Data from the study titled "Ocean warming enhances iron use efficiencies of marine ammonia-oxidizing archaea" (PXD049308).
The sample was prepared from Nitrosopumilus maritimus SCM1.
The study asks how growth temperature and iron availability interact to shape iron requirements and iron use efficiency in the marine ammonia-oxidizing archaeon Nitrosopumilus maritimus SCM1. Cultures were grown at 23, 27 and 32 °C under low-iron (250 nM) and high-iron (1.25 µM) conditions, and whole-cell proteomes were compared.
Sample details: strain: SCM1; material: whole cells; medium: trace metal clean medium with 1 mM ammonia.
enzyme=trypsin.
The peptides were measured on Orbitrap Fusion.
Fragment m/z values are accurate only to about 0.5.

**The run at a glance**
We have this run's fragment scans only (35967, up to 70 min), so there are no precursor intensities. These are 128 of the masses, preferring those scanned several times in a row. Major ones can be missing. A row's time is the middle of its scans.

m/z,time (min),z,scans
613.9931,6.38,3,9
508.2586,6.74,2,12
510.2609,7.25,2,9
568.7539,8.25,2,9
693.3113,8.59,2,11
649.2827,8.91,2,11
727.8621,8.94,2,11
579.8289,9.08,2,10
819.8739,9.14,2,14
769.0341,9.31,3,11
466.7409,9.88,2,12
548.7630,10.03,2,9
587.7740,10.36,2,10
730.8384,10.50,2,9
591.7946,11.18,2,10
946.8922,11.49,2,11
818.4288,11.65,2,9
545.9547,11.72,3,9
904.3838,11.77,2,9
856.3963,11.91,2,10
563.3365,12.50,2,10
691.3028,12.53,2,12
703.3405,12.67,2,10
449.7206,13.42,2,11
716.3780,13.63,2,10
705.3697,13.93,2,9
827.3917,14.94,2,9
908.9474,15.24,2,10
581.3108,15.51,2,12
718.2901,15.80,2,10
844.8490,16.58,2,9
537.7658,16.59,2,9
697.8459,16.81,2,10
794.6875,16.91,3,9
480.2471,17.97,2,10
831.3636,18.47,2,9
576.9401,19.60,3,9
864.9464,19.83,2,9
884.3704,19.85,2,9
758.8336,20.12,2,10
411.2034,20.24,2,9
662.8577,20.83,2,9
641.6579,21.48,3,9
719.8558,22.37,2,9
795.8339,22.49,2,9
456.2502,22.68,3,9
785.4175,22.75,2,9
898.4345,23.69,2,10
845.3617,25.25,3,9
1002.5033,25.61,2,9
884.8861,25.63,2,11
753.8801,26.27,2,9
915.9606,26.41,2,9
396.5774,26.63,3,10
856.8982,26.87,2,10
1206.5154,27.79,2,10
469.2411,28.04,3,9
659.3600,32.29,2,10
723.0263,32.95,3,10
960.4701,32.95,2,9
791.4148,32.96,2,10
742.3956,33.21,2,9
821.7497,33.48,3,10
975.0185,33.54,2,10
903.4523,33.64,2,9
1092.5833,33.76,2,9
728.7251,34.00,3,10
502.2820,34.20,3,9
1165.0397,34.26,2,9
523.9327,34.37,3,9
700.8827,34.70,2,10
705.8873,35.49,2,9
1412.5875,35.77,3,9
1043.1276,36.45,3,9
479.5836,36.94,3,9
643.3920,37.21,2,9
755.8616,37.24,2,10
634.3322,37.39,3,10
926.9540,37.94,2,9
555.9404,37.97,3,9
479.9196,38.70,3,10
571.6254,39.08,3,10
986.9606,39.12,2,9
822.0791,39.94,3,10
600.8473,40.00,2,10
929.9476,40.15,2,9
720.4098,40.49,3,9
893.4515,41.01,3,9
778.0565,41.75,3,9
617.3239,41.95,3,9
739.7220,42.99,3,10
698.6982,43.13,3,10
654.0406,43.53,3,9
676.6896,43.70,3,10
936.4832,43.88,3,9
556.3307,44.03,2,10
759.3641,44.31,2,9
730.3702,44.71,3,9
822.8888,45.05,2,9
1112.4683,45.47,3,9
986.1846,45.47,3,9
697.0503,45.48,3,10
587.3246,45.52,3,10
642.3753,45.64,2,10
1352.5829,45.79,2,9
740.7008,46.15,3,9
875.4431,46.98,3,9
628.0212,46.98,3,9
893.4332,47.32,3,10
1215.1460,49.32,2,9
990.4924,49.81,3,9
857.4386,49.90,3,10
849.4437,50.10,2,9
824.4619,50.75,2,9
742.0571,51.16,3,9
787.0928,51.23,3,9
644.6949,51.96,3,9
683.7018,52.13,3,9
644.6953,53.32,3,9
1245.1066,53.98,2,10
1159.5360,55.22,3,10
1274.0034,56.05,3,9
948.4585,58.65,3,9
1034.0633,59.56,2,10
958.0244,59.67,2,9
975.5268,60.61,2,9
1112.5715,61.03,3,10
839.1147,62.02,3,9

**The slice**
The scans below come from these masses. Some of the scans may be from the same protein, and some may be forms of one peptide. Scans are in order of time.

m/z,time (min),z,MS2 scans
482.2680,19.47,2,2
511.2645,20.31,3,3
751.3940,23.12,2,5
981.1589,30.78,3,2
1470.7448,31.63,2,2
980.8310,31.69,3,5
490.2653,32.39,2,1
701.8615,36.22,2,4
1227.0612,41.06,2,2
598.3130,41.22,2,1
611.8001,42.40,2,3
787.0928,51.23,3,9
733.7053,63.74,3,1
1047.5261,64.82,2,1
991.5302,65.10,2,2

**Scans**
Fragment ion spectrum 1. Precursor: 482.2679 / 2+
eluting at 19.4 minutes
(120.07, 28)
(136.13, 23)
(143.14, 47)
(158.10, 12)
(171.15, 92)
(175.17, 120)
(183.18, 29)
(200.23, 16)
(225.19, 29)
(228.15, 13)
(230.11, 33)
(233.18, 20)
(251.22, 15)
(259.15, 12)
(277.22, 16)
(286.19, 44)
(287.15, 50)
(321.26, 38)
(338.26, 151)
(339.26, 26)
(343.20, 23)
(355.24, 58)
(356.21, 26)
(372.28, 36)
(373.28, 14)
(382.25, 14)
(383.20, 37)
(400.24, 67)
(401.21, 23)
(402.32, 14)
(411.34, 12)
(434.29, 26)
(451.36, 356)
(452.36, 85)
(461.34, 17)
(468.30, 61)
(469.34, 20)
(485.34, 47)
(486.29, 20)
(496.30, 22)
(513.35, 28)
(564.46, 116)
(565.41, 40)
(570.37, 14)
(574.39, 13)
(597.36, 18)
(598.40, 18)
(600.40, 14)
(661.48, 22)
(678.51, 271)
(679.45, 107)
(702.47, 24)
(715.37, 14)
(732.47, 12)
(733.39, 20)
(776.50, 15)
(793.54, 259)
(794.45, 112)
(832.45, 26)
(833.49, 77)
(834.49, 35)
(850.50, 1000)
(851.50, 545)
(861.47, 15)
Peptide candidates:
  IGDNILYR	99%
Peak assignments:
| m/z | ion |
|---|---|
| 136.13 | imm. Y |
| 143.14 | a_2 |
| 171.15 | b_2 |
| 175.17 | y_1 |
| 286.19 | b_3 |
| 321.26 | y_2-NH3 |
| 338.26 | y_2 |
| 372.28 | a_4 |
| 383.20 | b_4-NH3 |
| 400.24 | b_4 |
| 401.21 | b_4 M+1 |
| 434.29 | y_3-NH3 |
| 451.36 | y_3 |
| 452.36 | y_3 M+1 |
| 485.34 | a_5 |
| 496.30 | b_5-NH3 |
| 513.35 | b_5 |
| 564.46 | y_4 |
| 565.41 | y_4 M+1 |
| 661.48 | y_5-NH3 |
| 678.51 | y_5 |
| 679.45 | y_5 M+1 |
| 793.54 | y_6 |
| 794.45 | y_6 M+1 |
| 832.45 | y_7-H2O |
| 833.49 | y_7-NH3 |
| 834.49 | y_7-NH3 M+1 |
| 850.50 | y_7 |
| 851.50 | y_7 M+1 |

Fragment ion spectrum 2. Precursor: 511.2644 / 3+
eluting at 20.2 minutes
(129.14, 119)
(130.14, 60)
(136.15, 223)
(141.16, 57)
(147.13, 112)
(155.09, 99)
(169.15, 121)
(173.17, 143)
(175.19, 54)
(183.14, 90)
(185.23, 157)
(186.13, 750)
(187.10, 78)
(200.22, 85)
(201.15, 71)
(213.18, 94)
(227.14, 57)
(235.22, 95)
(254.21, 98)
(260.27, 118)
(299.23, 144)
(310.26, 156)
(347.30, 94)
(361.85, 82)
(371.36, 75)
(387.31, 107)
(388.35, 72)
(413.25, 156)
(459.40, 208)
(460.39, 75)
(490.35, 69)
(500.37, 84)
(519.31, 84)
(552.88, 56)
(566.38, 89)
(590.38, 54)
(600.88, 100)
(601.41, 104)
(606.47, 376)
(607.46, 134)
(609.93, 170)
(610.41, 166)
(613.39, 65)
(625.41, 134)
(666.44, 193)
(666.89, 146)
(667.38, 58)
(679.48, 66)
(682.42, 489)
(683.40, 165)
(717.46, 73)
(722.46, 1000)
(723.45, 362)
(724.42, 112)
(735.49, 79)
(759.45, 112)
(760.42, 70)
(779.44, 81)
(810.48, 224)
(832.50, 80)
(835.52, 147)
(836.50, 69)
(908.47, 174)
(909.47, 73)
Peptide candidates:
  EALDRDPEFAQLK	99%
Peak assignments:
| m/z | ion |
|---|---|
| 129.14 | y_1-H2O |
| 147.13 | y_1 |
| 173.17 | a_2 |
| 183.14 | b_2-H2O |
| 260.27 | y_2 |
| 371.36 | y_3-NH3 |
| 459.40 | y_4 |
| 460.39 | y_4 M+1 |
| 606.47 | y_5 |
| 607.46 | y_5 M+1 |
| 609.93 | y_10(2+) |
| 666.44 | y_11(2+) |
| 682.42 | b_6-H2O |
| 683.40 | b_6-H2O M+1 |
| 717.46 | y_6-H2O |
| 735.49 | y_6 |
| 779.44 | b_7-H2O |
| 832.50 | y_7 |
| 908.47 | b_8-H2O |

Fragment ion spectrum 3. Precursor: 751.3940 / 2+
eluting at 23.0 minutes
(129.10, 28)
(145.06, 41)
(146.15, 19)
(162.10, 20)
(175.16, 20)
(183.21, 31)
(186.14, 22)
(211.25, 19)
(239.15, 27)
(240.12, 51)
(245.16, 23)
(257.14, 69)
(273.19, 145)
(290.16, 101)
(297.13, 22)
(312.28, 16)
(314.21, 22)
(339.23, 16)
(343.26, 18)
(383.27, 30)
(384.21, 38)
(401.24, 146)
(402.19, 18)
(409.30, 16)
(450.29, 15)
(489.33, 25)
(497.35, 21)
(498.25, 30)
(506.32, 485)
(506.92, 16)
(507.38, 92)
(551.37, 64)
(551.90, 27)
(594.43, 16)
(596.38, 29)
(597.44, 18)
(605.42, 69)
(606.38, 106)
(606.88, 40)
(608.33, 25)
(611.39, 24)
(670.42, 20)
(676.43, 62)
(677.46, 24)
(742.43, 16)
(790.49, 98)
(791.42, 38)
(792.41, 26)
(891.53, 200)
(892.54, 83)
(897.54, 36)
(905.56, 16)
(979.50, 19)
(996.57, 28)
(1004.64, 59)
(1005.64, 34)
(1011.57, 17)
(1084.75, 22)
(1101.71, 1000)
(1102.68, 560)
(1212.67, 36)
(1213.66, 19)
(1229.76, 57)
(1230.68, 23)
Peptide candidates:
  SGQQPITNAVPSFR	99%
Peak assignments:
| m/z | ion |
|---|---|
| 145.06 | b_2 |
| 175.16 | y_1 |
| 245.16 | a_3 |
| 273.19 | b_3 |
| 383.27 | b_4-H2O |
| 384.21 | b_4-NH3 |
| 401.24 | b_4 |
| 402.19 | b_4 M+1 |
| 409.30 | y_3 |
| 489.33 | y_4-NH3 |
| 498.25 | b_5 |
| 506.32 | y_4 |
| 551.37 | y_10(2+) |
| 605.42 | y_5 |
| 606.38 | y_11-H2O(2+) |
| 611.39 | b_6 |
| 676.43 | y_6 |
| 677.46 | y_6 M+1 |
| 790.49 | y_7 |
| 791.42 | y_7 M+1 |
| 891.53 | y_8 |
| 892.54 | y_8 M+1 |
| 897.54 | b_9 |
| 979.50 | b_10-NH3 |
| 996.57 | b_10 |
| 1004.64 | y_9 |
| 1005.64 | y_9 M+1 |
| 1101.71 | y_10 |
| 1102.68 | y_10 M+1 |
| 1212.67 | y_11-NH3 |
| 1213.66 | y_11-NH3 M+1 |
| 1229.76 | y_11 |
| 1230.68 | y_11 M+1 |

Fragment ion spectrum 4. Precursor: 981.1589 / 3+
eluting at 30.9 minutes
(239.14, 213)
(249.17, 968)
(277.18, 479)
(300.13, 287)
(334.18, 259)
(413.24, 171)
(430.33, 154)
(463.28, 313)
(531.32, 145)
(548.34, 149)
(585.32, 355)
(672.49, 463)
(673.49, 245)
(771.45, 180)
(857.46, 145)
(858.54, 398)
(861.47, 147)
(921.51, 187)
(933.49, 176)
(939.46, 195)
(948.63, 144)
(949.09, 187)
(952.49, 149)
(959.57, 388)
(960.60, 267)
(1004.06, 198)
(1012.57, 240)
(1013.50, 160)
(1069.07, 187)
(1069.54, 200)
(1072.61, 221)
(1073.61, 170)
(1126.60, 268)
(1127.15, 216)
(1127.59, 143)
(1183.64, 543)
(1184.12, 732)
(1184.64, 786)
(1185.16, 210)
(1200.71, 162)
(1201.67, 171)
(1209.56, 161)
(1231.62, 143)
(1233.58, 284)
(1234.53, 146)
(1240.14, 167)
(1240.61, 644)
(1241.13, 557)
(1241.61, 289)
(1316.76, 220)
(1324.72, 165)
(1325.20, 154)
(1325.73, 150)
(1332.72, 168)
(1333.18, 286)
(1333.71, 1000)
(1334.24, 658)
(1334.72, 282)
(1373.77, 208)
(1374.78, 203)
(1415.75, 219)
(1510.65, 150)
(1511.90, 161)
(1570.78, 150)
Peptide candidates:
  YLGELNNIQENTHDVQ[Deamidated]LTSVSPNNIK	40%
  YLGELNN[Deamidated]IQENTHDVQLTSVSPNNIK	25%
  YLGELNNIQEN[Deamidated]THDVQLTSVSPNNIK	10%
  YLGELN[Deamidated]NIQENTHDVQLTSVSPNNIK	5%
The doubt is over which residue is modified.
Peak assignments under the best match:
| m/z | ion |
|---|---|
| 249.17 | a_2 |
| 277.18 | b_2 |
| 334.18 | b_3 |
| 463.28 | b_4 |
| 548.34 | a_5 |
| 585.32 | y_5 |
| 672.49 | y_6 |
| 673.49 | y_6 M+1 |
| 771.45 | y_7 |
| 858.54 | y_8 |
| 949.09 | y_17(2+) |
| 959.57 | y_9 |
| 960.60 | y_9 M+1 |
| 1004.06 | y_18-H2O(2+) |
| 1069.54 | y_19(2+) |
| 1072.61 | y_10 |
| 1073.61 | y_10 M+1 |
| 1126.60 | y_20(2+) or b_20-H2O(2+) |
| 1183.64 | y_21(2+) |
| 1184.64 | y_11-NH3 |
| 1201.67 | y_11 |
| 1240.61 | y_22(2+) |
| 1415.75 | y_13 |

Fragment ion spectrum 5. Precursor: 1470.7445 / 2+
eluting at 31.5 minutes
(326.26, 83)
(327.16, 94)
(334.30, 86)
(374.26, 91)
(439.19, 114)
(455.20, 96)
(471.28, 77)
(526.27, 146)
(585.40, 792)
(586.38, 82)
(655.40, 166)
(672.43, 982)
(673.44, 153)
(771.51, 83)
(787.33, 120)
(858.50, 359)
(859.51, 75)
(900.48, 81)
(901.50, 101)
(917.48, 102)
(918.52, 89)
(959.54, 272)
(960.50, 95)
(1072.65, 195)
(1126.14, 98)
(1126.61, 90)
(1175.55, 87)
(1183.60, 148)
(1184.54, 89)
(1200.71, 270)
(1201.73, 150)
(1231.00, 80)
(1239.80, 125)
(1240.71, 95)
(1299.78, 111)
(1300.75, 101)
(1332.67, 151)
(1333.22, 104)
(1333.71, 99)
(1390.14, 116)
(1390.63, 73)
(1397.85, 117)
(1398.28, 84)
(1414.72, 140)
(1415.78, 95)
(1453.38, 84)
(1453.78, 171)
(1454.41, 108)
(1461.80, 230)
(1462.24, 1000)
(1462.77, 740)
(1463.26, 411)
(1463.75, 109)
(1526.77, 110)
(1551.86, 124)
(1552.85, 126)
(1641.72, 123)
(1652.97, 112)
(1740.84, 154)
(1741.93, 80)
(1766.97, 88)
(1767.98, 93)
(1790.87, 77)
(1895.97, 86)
Peptide candidates:
  YLGELNNIQENTHDVQLTSVSPNNIK	99%
Peak assignments:
| m/z | ion |
|---|---|
| 334.30 | b_3 |
| 374.26 | y_3 |
| 471.28 | y_4-NH3 |
| 585.40 | y_5 |
| 586.38 | y_5 M+1 |
| 655.40 | y_6-NH3 |
| 672.43 | y_6 |
| 771.51 | y_7 |
| 787.33 | b_7-NH3 |
| 858.50 | y_8 |
| 859.51 | y_8 M+1 |
| 900.48 | b_8-NH3 |
| 917.48 | b_8 |
| 959.54 | y_9 |
| 960.50 | y_9 M+1 |
| 1072.65 | y_10 |
| 1200.71 | y_11 |
| 1201.73 | y_11 M+1 |
| 1239.80 | y_22(2+) |
| 1299.78 | y_12 |
| 1300.75 | y_12 M+1 |
| 1397.85 | b_25(2+) or y_13-NH3 |
| 1414.72 | y_13 |
| 1415.78 | y_13 M+1 |
| 1461.80 | parent-H2O(2+) |
| 1526.77 | b_13 |
| 1551.86 | y_14 |
| 1552.85 | y_14 M+1 |
| 1641.72 | b_14 |
| 1652.97 | y_15 |
| 1740.84 | b_15 |
| 1741.93 | b_15 M+1 |
| 1766.97 | y_16 |
| 1767.98 | y_16 M+1 |
| 1895.97 | y_17 |

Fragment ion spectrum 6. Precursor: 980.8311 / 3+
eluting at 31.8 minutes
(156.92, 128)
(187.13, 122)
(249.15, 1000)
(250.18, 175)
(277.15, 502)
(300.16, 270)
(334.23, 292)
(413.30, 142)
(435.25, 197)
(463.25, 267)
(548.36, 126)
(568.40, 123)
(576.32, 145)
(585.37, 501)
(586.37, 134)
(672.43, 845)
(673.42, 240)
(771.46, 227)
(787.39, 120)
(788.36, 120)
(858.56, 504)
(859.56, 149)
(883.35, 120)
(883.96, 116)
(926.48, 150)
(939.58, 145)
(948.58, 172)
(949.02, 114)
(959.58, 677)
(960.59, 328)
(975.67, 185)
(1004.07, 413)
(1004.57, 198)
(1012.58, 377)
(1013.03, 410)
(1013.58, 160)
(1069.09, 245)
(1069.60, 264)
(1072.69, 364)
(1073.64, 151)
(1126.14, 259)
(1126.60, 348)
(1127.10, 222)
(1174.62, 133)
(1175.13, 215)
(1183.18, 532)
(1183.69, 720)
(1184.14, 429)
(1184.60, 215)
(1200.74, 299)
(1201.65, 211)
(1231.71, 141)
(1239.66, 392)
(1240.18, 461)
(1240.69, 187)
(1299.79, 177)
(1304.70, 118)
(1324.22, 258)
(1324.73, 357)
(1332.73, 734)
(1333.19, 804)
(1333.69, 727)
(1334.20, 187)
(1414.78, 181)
Same neutral mass as scan 5, in a different charge state and at about the same time. Recurring here: that scan's y_7, y_8, y_9, y_10, y_11, y_12, y_13 and y_22(2+).
Peptide candidates:
  YLGELNNIQENTHDVQLTSVSPNNIK	99%
Peak assignments:
| m/z | ion |
|---|---|
| 249.15 | a_2 |
| 277.15 | b_2 |
| 334.23 | b_3 |
| 435.25 | a_4 |
| 463.25 | b_4 |
| 548.36 | a_5 |
| 568.40 | y_5-NH3 |
| 576.32 | b_5 |
| 585.37 | y_5 |
| 586.37 | y_5 M+1 |
| 672.43 | y_6 |
| 771.46 | y_7 |
| 787.39 | b_7-NH3 |
| 858.56 | y_8 |
| 859.56 | y_8 M+1 |
| 883.96 | y_16(2+) |
| 939.58 | y_17-H2O(2+) |
| 948.58 | y_17(2+) |
| 959.58 | y_9 |
| 960.59 | y_9 M+1 |
| 1012.58 | y_18(2+) |
| 1069.09 | y_19(2+) |
| 1072.69 | y_10 |
| 1073.64 | y_10 M+1 |
| 1126.14 | y_20(2+) or b_20-H2O(2+) |
| 1174.62 | b_10 |
| 1183.18 | y_21(2+) |
| 1200.74 | y_11 |
| 1201.65 | y_11 M+1 |
| 1239.66 | y_22(2+) |
| 1299.79 | y_12 |
| 1332.73 | y_24(2+) |
| 1414.78 | y_13 |

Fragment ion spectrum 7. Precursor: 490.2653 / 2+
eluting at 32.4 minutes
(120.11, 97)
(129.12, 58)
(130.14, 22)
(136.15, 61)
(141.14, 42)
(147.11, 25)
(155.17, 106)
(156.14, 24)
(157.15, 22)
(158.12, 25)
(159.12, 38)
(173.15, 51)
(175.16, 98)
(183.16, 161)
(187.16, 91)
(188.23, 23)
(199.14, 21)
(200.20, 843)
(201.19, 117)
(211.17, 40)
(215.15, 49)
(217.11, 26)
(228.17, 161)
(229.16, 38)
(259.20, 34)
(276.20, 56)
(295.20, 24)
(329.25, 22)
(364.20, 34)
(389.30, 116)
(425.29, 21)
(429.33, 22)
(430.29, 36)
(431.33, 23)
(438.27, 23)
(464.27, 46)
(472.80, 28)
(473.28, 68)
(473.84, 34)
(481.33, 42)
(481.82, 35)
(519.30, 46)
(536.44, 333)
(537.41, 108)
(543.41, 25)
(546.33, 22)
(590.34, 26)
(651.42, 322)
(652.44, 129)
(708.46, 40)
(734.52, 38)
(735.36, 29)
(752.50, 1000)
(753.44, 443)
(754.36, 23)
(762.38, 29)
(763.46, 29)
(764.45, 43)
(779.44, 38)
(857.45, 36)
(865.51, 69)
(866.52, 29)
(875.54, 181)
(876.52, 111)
Peptide candidates:
  NLTDFLTR	99%
Peak assignments:
| m/z | ion |
|---|---|
| 120.11 | imm. F |
| 158.12 | y_1-NH3 |
| 175.16 | y_1 |
| 200.20 | a_2 |
| 211.17 | b_2-NH3 |
| 228.17 | b_2 |
| 259.20 | y_2-NH3 |
| 276.20 | y_2 |
| 329.25 | b_3 |
| 389.30 | y_3 |
| 519.30 | y_4-NH3 |
| 536.44 | y_4 |
| 537.41 | y_4 M+1 |
| 651.42 | y_5 |
| 652.44 | y_5 M+1 |
| 734.52 | y_6-H2O |
| 752.50 | y_6 |
| 753.44 | y_6 M+1 |
| 865.51 | y_7 |
| 866.52 | y_7 M+1 |

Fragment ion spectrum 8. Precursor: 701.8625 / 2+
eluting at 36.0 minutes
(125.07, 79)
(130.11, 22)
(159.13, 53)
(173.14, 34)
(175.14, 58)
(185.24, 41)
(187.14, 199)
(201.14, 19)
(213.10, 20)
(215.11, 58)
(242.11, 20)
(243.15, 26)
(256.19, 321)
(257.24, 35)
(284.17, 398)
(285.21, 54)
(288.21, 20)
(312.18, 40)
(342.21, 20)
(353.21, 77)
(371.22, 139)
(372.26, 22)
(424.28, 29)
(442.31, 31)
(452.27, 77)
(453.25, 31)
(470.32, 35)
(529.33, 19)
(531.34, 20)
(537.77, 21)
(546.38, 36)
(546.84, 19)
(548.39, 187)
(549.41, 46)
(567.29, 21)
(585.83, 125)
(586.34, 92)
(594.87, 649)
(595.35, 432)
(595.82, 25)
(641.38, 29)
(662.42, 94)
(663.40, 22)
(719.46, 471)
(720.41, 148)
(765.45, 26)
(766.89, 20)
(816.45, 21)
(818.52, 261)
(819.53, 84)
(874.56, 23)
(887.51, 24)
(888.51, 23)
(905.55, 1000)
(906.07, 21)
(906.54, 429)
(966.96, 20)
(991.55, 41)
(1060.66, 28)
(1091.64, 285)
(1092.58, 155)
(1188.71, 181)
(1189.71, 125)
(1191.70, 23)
Peptide candidates:
  DVPWSVGNPYLR	99%
Peak assignments:
| m/z | ion |
|---|---|
| 159.13 | imm. W |
| 175.14 | y_1 |
| 187.14 | a_2 |
| 215.11 | b_2 |
| 284.17 | a_3 |
| 288.21 | y_2 |
| 312.18 | b_3 |
| 470.32 | a_4 |
| 531.34 | y_4-NH3 |
| 546.38 | y_9(2+) |
| 548.39 | y_4 |
| 549.41 | y_4 M+1 |
| 567.29 | b_5-H2O |
| 585.83 | y_10-H2O(2+) |
| 594.87 | y_10(2+) |
| 662.42 | y_5 |
| 663.40 | y_5 M+1 |
| 719.46 | y_6 |
| 720.41 | y_6 M+1 |
| 818.52 | y_7 |
| 819.53 | y_7 M+1 |
| 887.51 | y_8-H2O |
| 905.55 | y_8 |
| 1091.64 | y_9 |
| 1092.58 | y_9 M+1 |
| 1188.71 | y_10 |
| 1189.71 | y_10 M+1 |

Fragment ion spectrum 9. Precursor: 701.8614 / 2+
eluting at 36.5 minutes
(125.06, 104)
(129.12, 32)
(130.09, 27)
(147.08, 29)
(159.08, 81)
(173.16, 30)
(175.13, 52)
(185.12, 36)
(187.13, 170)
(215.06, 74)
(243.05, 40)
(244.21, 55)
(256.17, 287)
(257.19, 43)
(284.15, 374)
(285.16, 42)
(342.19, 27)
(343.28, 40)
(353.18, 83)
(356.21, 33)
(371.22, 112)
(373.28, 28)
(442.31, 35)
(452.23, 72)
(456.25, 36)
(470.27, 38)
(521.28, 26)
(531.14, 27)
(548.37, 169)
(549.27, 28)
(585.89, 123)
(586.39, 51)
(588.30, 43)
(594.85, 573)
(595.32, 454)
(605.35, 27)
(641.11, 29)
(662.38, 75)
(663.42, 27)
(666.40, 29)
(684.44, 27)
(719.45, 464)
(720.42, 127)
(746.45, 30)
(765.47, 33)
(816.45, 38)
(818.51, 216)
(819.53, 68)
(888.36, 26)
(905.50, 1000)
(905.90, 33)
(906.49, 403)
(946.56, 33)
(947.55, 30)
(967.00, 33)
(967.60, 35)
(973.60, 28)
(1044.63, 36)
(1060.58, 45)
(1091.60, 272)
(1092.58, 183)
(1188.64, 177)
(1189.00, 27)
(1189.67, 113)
The same precursor as scan 8 and at about the same time. Shared peaks include that scan's y_4, y_5, y_6, y_7, y_8, y_9, y_10 and y_10(2+).
Peptide candidates:
  DVPWSVGNPYLR	99%
Peak assignments:
| m/z | ion |
|---|---|
| 159.08 | imm. W |
| 175.13 | y_1 |
| 187.13 | a_2 |
| 215.06 | b_2 |
| 284.15 | a_3 |
| 470.27 | a_4 |
| 548.37 | y_4 |
| 549.27 | y_4 M+1 |
| 585.89 | y_10-H2O(2+) |
| 594.85 | y_10(2+) |
| 662.38 | y_5 |
| 663.42 | y_5 M+1 |
| 666.40 | b_6-H2O |
| 684.44 | b_6 |
| 719.45 | y_6 |
| 720.42 | y_6 M+1 |
| 818.51 | y_7 |
| 819.53 | y_7 M+1 |
| 905.50 | y_8 |
| 1091.60 | y_9 |
| 1092.58 | y_9 M+1 |
| 1188.64 | y_10 |

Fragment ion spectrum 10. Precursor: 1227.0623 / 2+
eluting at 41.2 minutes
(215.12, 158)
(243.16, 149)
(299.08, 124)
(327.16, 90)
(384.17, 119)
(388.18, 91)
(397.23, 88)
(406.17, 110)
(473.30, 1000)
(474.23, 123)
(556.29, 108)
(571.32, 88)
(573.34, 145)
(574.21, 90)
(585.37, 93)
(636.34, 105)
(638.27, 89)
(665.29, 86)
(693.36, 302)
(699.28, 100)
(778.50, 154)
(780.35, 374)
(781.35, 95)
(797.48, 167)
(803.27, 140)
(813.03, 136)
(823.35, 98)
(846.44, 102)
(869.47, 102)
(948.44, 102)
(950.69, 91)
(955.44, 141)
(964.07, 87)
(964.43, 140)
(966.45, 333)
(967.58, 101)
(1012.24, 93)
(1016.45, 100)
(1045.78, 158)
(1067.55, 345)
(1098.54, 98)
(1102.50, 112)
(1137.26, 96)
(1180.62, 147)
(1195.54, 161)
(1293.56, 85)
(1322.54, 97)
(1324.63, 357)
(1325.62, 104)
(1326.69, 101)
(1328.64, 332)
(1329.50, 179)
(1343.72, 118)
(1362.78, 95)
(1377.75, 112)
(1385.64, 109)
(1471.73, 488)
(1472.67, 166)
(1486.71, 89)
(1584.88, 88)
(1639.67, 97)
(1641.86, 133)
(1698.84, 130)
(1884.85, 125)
Peptide candidates:
  EIYYGEGGLFEQTWSGYPNSR	99%
Peak assignments:
| m/z | ion |
|---|---|
| 215.12 | a_2 |
| 243.16 | b_2 |
| 388.18 | b_3-H2O |
| 406.17 | b_3 |
| 473.30 | y_4 |
| 474.23 | y_4 M+1 |
| 636.34 | y_5 |
| 693.36 | y_6 |
| 780.35 | y_7 |
| 781.35 | y_7 M+1 |
| 869.47 | b_8 |
| 948.44 | y_8-H2O |
| 964.43 | b_9-H2O |
| 966.45 | y_8 |
| 967.58 | y_8 M+1 |
| 1067.55 | y_9 |
| 1195.54 | y_10 |
| 1324.63 | y_11 |
| 1325.62 | y_11 M+1 |
| 1471.73 | y_12 |
| 1472.67 | y_12 M+1 |
| 1584.88 | y_13 |
| 1641.86 | y_14 |
| 1698.84 | y_15 |
| 1884.85 | y_17 |

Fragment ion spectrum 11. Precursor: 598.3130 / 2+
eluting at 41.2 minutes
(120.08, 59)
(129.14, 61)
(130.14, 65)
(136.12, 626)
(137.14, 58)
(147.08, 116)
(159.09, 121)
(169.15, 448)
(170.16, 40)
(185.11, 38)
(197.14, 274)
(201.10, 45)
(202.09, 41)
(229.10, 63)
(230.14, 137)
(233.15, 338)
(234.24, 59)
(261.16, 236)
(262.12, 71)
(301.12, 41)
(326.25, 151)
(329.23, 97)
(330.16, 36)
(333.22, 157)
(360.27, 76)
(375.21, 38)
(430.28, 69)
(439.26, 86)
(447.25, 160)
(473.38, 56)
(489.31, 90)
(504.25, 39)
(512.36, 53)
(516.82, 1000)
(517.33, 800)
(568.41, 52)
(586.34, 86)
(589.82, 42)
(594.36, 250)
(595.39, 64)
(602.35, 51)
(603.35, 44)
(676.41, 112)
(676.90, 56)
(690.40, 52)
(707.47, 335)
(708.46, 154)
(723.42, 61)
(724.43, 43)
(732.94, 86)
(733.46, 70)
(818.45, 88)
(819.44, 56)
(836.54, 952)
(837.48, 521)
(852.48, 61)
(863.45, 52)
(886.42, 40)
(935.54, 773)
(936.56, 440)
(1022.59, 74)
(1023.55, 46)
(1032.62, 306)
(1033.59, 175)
Peptide candidates:
  YPVELFNWK	99%
Peak assignments:
| m/z | ion |
|---|---|
| 120.08 | imm. F |
| 129.14 | y_1-H2O |
| 130.14 | y_1-NH3 |
| 147.08 | y_1 |
| 159.09 | imm. W |
| 233.15 | a_2 |
| 261.16 | b_2 |
| 333.22 | y_2 |
| 360.27 | b_3 |
| 430.28 | y_3-NH3 |
| 447.25 | y_3 |
| 489.31 | b_4 |
| 516.82 | y_8(2+) |
| 594.36 | y_4 |
| 595.39 | y_4 M+1 |
| 602.35 | b_5 |
| 690.40 | y_5-NH3 |
| 707.47 | y_5 |
| 708.46 | y_5 M+1 |
| 818.45 | y_6-H2O |
| 836.54 | y_6 |
| 837.48 | y_6 M+1 |
| 863.45 | b_7 |
| 935.54 | y_7 |
| 936.56 | y_7 M+1 |
| 1032.62 | y_8 |
| 1033.59 | y_8 M+1 |

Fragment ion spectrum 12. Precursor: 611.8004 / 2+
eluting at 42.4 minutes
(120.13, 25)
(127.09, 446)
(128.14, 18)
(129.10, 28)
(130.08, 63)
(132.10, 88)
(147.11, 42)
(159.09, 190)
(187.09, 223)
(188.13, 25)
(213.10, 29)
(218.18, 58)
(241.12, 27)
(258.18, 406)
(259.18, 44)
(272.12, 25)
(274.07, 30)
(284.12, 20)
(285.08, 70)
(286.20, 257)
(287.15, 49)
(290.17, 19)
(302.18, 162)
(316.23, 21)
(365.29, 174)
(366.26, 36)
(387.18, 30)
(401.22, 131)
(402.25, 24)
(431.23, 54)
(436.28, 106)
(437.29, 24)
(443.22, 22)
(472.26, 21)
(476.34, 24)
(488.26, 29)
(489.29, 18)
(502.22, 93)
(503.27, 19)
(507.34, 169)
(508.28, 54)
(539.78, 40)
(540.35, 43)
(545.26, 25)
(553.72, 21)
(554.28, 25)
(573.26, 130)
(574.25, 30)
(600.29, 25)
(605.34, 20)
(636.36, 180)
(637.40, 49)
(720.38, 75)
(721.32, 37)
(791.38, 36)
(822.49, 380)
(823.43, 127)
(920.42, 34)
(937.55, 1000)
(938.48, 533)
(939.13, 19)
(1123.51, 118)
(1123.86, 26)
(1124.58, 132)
Peptide candidates:
  VWDWEAAFAK	99%
Peak assignments:
| m/z | ion |
|---|---|
| 120.13 | imm. F |
| 129.10 | y_1-H2O |
| 130.08 | y_1-NH3 |
| 147.11 | y_1 |
| 159.09 | imm. W |
| 218.18 | y_2 |
| 258.18 | a_2 |
| 286.20 | b_2 |
| 365.29 | y_3 |
| 366.26 | y_3 M+1 |
| 401.22 | b_3 |
| 402.25 | b_3 M+1 |
| 436.28 | y_4 |
| 437.29 | y_4 M+1 |
| 507.34 | y_5 |
| 508.28 | y_5 M+1 |
| 636.36 | y_6 |
| 637.40 | y_6 M+1 |
| 822.49 | y_7 |
| 823.43 | y_7 M+1 |
| 920.42 | y_8-NH3 |
| 937.55 | y_8 |
| 938.48 | y_8 M+1 |
| 1123.51 | y_9 |

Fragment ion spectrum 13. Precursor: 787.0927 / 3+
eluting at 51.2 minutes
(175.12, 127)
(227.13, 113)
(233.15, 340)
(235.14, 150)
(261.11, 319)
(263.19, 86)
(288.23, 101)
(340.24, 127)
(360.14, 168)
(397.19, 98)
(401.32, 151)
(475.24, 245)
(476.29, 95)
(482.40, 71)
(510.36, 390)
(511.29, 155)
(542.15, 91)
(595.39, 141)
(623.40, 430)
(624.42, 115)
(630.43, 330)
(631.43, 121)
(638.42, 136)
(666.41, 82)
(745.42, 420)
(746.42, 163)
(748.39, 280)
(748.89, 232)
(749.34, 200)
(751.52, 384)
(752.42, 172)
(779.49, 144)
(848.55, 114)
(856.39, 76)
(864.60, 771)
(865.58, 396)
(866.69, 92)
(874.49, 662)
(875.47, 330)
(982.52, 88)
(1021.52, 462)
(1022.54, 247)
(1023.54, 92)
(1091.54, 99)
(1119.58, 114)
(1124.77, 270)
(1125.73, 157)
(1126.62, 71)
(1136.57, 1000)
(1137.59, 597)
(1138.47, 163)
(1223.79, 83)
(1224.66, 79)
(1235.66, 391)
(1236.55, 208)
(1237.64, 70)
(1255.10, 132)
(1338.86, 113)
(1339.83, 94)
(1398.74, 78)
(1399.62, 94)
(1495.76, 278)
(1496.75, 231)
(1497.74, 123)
Peptide candidates:
  LKPEIGLIPYVDFEDNDILR	99%
Peak assignments:
| m/z | ion |
|---|---|
| 175.12 | y_1 |
| 288.23 | y_2 |
| 401.32 | y_3 |
| 630.43 | y_5 |
| 631.43 | y_5 M+1 |
| 638.42 | b_6 |
| 745.42 | y_6 |
| 746.42 | y_6 M+1 |
| 748.39 | y_12(2+) |
| 751.52 | b_7 |
| 752.42 | b_7 M+1 |
| 864.60 | b_8 |
| 874.49 | y_7 |
| 875.47 | y_7 M+1 |
| 1021.52 | y_8 |
| 1022.54 | y_8 M+1 |
| 1119.58 | y_9-NH3 |
| 1124.77 | b_10 |
| 1125.73 | b_10 M+1 |
| 1136.57 | y_9 |
| 1137.59 | y_9 M+1 |
| 1223.79 | b_11 |
| 1224.66 | b_11 M+1 |
| 1235.66 | y_10 |
| 1236.55 | y_10 M+1 |
| 1338.86 | b_12 |
| 1339.83 | b_12 M+1 |
| 1398.74 | y_11 |
| 1495.76 | y_12 |
| 1496.75 | y_12 M+1 |

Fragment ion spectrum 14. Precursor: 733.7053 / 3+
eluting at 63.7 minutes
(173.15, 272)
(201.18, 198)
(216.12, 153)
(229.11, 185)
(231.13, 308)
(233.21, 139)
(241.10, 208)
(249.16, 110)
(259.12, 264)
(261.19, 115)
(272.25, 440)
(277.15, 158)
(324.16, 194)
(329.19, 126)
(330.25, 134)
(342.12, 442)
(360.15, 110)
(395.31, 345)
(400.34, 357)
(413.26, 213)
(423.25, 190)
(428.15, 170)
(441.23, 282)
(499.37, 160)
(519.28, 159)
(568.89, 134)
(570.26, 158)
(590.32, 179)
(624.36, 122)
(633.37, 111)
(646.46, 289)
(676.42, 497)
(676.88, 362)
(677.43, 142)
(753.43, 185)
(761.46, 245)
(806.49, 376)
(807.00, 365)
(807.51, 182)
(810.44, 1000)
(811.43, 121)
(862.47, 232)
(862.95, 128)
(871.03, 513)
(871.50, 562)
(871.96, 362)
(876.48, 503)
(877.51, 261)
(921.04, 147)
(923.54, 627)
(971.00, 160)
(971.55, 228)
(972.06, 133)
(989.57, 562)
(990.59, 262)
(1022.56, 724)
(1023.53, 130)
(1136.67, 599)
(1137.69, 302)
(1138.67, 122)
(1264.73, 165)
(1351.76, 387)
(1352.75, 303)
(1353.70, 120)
Peptide candidates:
  EETVEFLSQFIDDFVKPR	99%
Peak assignments:
| m/z | ion |
|---|---|
| 231.13 | a_2 |
| 241.10 | b_2-H2O |
| 259.12 | b_2 |
| 272.25 | y_2 |
| 360.15 | b_3 |
| 400.34 | y_3 |
| 441.23 | b_4-H2O |
| 499.37 | y_4 |
| 568.89 | y_9(2+) |
| 570.26 | b_5-H2O |
| 646.46 | y_5 |
| 676.42 | y_11(2+) |
| 761.46 | y_6 |
| 806.49 | y_13(2+) |
| 871.03 | y_14(2+) |
| 876.48 | y_7 |
| 877.51 | y_7 M+1 |
| 971.00 | y_16(2+) |
| 989.57 | y_8 |
| 990.59 | y_8 M+1 |
| 1136.67 | y_9 |
| 1137.69 | y_9 M+1 |
| 1264.73 | y_10 |
| 1351.76 | y_11 |
| 1352.75 | y_11 M+1 |

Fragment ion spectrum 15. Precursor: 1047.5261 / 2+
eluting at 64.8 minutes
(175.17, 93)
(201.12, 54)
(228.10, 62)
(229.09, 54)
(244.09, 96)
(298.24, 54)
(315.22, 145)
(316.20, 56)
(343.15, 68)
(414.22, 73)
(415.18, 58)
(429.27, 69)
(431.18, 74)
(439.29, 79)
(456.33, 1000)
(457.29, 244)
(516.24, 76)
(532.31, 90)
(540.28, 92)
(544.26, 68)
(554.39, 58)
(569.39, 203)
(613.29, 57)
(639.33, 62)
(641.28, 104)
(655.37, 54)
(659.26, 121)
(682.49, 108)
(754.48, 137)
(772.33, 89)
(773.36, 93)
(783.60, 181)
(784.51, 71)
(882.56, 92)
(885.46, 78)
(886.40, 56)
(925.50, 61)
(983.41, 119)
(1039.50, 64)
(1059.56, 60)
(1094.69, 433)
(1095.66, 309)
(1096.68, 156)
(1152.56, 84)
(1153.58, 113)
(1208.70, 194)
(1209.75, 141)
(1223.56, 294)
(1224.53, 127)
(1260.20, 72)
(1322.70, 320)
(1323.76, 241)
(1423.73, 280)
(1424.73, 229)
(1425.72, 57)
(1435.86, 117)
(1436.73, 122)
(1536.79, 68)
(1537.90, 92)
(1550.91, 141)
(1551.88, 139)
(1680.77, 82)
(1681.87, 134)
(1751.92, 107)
Peptide candidates:
  VSGVAGSITVADENYVELDR	99%
Peak assignments:
| m/z | ion |
|---|---|
| 175.17 | y_1 |
| 244.09 | b_3 |
| 315.22 | a_4 |
| 343.15 | b_4 |
| 414.22 | b_5 |
| 532.31 | y_4 |
| 540.28 | b_7-H2O |
| 613.29 | y_5-H2O |
| 754.48 | b_9-H2O |
| 772.33 | b_9 |
| 925.50 | b_11-NH3 |
| 1039.50 | b_12-H2O |
| 1152.56 | y_9 |
| 1223.56 | y_10 |
| 1224.53 | y_10 M+1 |
| 1322.70 | y_11 |
| 1323.76 | y_11 M+1 |
| 1423.73 | y_12 |
| 1424.73 | y_12 M+1 |
| 1536.79 | y_13 |
| 1680.77 | y_15 |
| 1751.92 | y_16 |

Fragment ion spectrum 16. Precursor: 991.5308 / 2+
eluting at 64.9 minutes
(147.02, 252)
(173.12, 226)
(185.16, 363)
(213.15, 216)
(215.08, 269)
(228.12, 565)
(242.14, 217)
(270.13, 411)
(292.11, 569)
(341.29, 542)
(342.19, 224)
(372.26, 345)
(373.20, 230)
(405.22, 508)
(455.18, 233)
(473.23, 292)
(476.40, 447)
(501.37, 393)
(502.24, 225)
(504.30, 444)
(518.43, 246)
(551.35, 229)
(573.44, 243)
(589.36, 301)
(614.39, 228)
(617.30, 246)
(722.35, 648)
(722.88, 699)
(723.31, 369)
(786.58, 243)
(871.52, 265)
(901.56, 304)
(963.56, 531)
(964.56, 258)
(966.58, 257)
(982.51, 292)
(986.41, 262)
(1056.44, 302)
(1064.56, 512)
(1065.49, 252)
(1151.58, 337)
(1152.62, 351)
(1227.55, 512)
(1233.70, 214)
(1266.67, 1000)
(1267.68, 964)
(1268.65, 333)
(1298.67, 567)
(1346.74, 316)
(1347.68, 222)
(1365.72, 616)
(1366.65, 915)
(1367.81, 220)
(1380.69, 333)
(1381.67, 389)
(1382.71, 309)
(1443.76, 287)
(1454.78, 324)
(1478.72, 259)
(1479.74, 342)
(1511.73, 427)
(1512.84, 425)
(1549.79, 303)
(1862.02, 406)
Peptide candidates:
  LVGYALVDSYDGDIQLLK	99%
Peak assignments:
| m/z | ion |
|---|---|
| 147.02 | y_1 |
| 185.16 | a_2 |
| 213.15 | b_2 |
| 242.14 | a_3 or y_2-H2O |
| 270.13 | b_3 |
| 405.22 | a_4 |
| 501.37 | y_4 |
| 504.30 | b_5 |
| 589.36 | a_6 |
| 614.39 | y_5 |
| 617.30 | b_6 |
| 786.58 | y_7 |
| 901.56 | y_8 |
| 982.51 | parent-H2O(2+) |
| 1064.56 | y_9 |
| 1065.49 | y_9 M+1 |
| 1151.58 | y_10 |
| 1266.67 | y_11 |
| 1267.68 | y_11 M+1 |
| 1365.72 | y_12 |
| 1478.72 | y_13 |
| 1549.79 | y_14 |

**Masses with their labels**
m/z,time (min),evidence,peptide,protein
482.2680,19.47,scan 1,IGDNILYR,Uncharacterized protein (A9A558)
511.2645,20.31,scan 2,EALDRDPEFAQLK,Uncharacterized protein (A9A558)
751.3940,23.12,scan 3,SGQQPITNAVPSFR,Uncharacterized protein (A9A558)
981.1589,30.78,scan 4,YLGELNNIQENTHDVQ[Deamidated]LTSVSPNNIK (site uncertain),Uncharacterized protein (A9A558)
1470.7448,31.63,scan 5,YLGELNNIQENTHDVQLTSVSPNNIK,Uncharacterized protein (A9A558)
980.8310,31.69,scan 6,YLGELNNIQENTHDVQLTSVSPNNIK,Uncharacterized protein (A9A558)
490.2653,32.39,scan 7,NLTDFLTR,Glutamine amidotransferase class-I (A9A559)
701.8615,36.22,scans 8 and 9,DVPWSVGNPYLR,Uncharacterized protein (A9A558)
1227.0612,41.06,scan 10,EIYYGEGGLFEQTWSGYPNSR,Uncharacterized protein (A9A558)
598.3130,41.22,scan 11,YPVELFNWK,Uncharacterized protein (A9A558)
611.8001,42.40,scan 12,VWDWEAAFAK,Uncharacterized protein (A9A558)
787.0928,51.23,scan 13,LKPEIGLIPYVDFEDNDILR,Uncharacterized protein (A9A558)
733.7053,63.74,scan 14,EETVEFLSQFIDDFVKPR,Uncharacterized protein (A9A558)
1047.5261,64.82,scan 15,VSGVAGSITVADENYVELDR,Uncharacterized protein (A9A558)
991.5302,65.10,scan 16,LVGYALVDSYDGDIQLLK,Uncharacterized protein (A9A558)

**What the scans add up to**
- Scans 1, 2, 3, 4, 5, 6, 8, 9, 10, 11, 12, 13, 14, 15 and 16: 12 peptides of Uncharacterized protein (Nmar_0067, A9A558). These scans cover residues 100-113, 345-370, 385-414, 474-494, 588-617, 648-656, 754-766, 774-781, 837-856 and 900-917 of its 953 residues.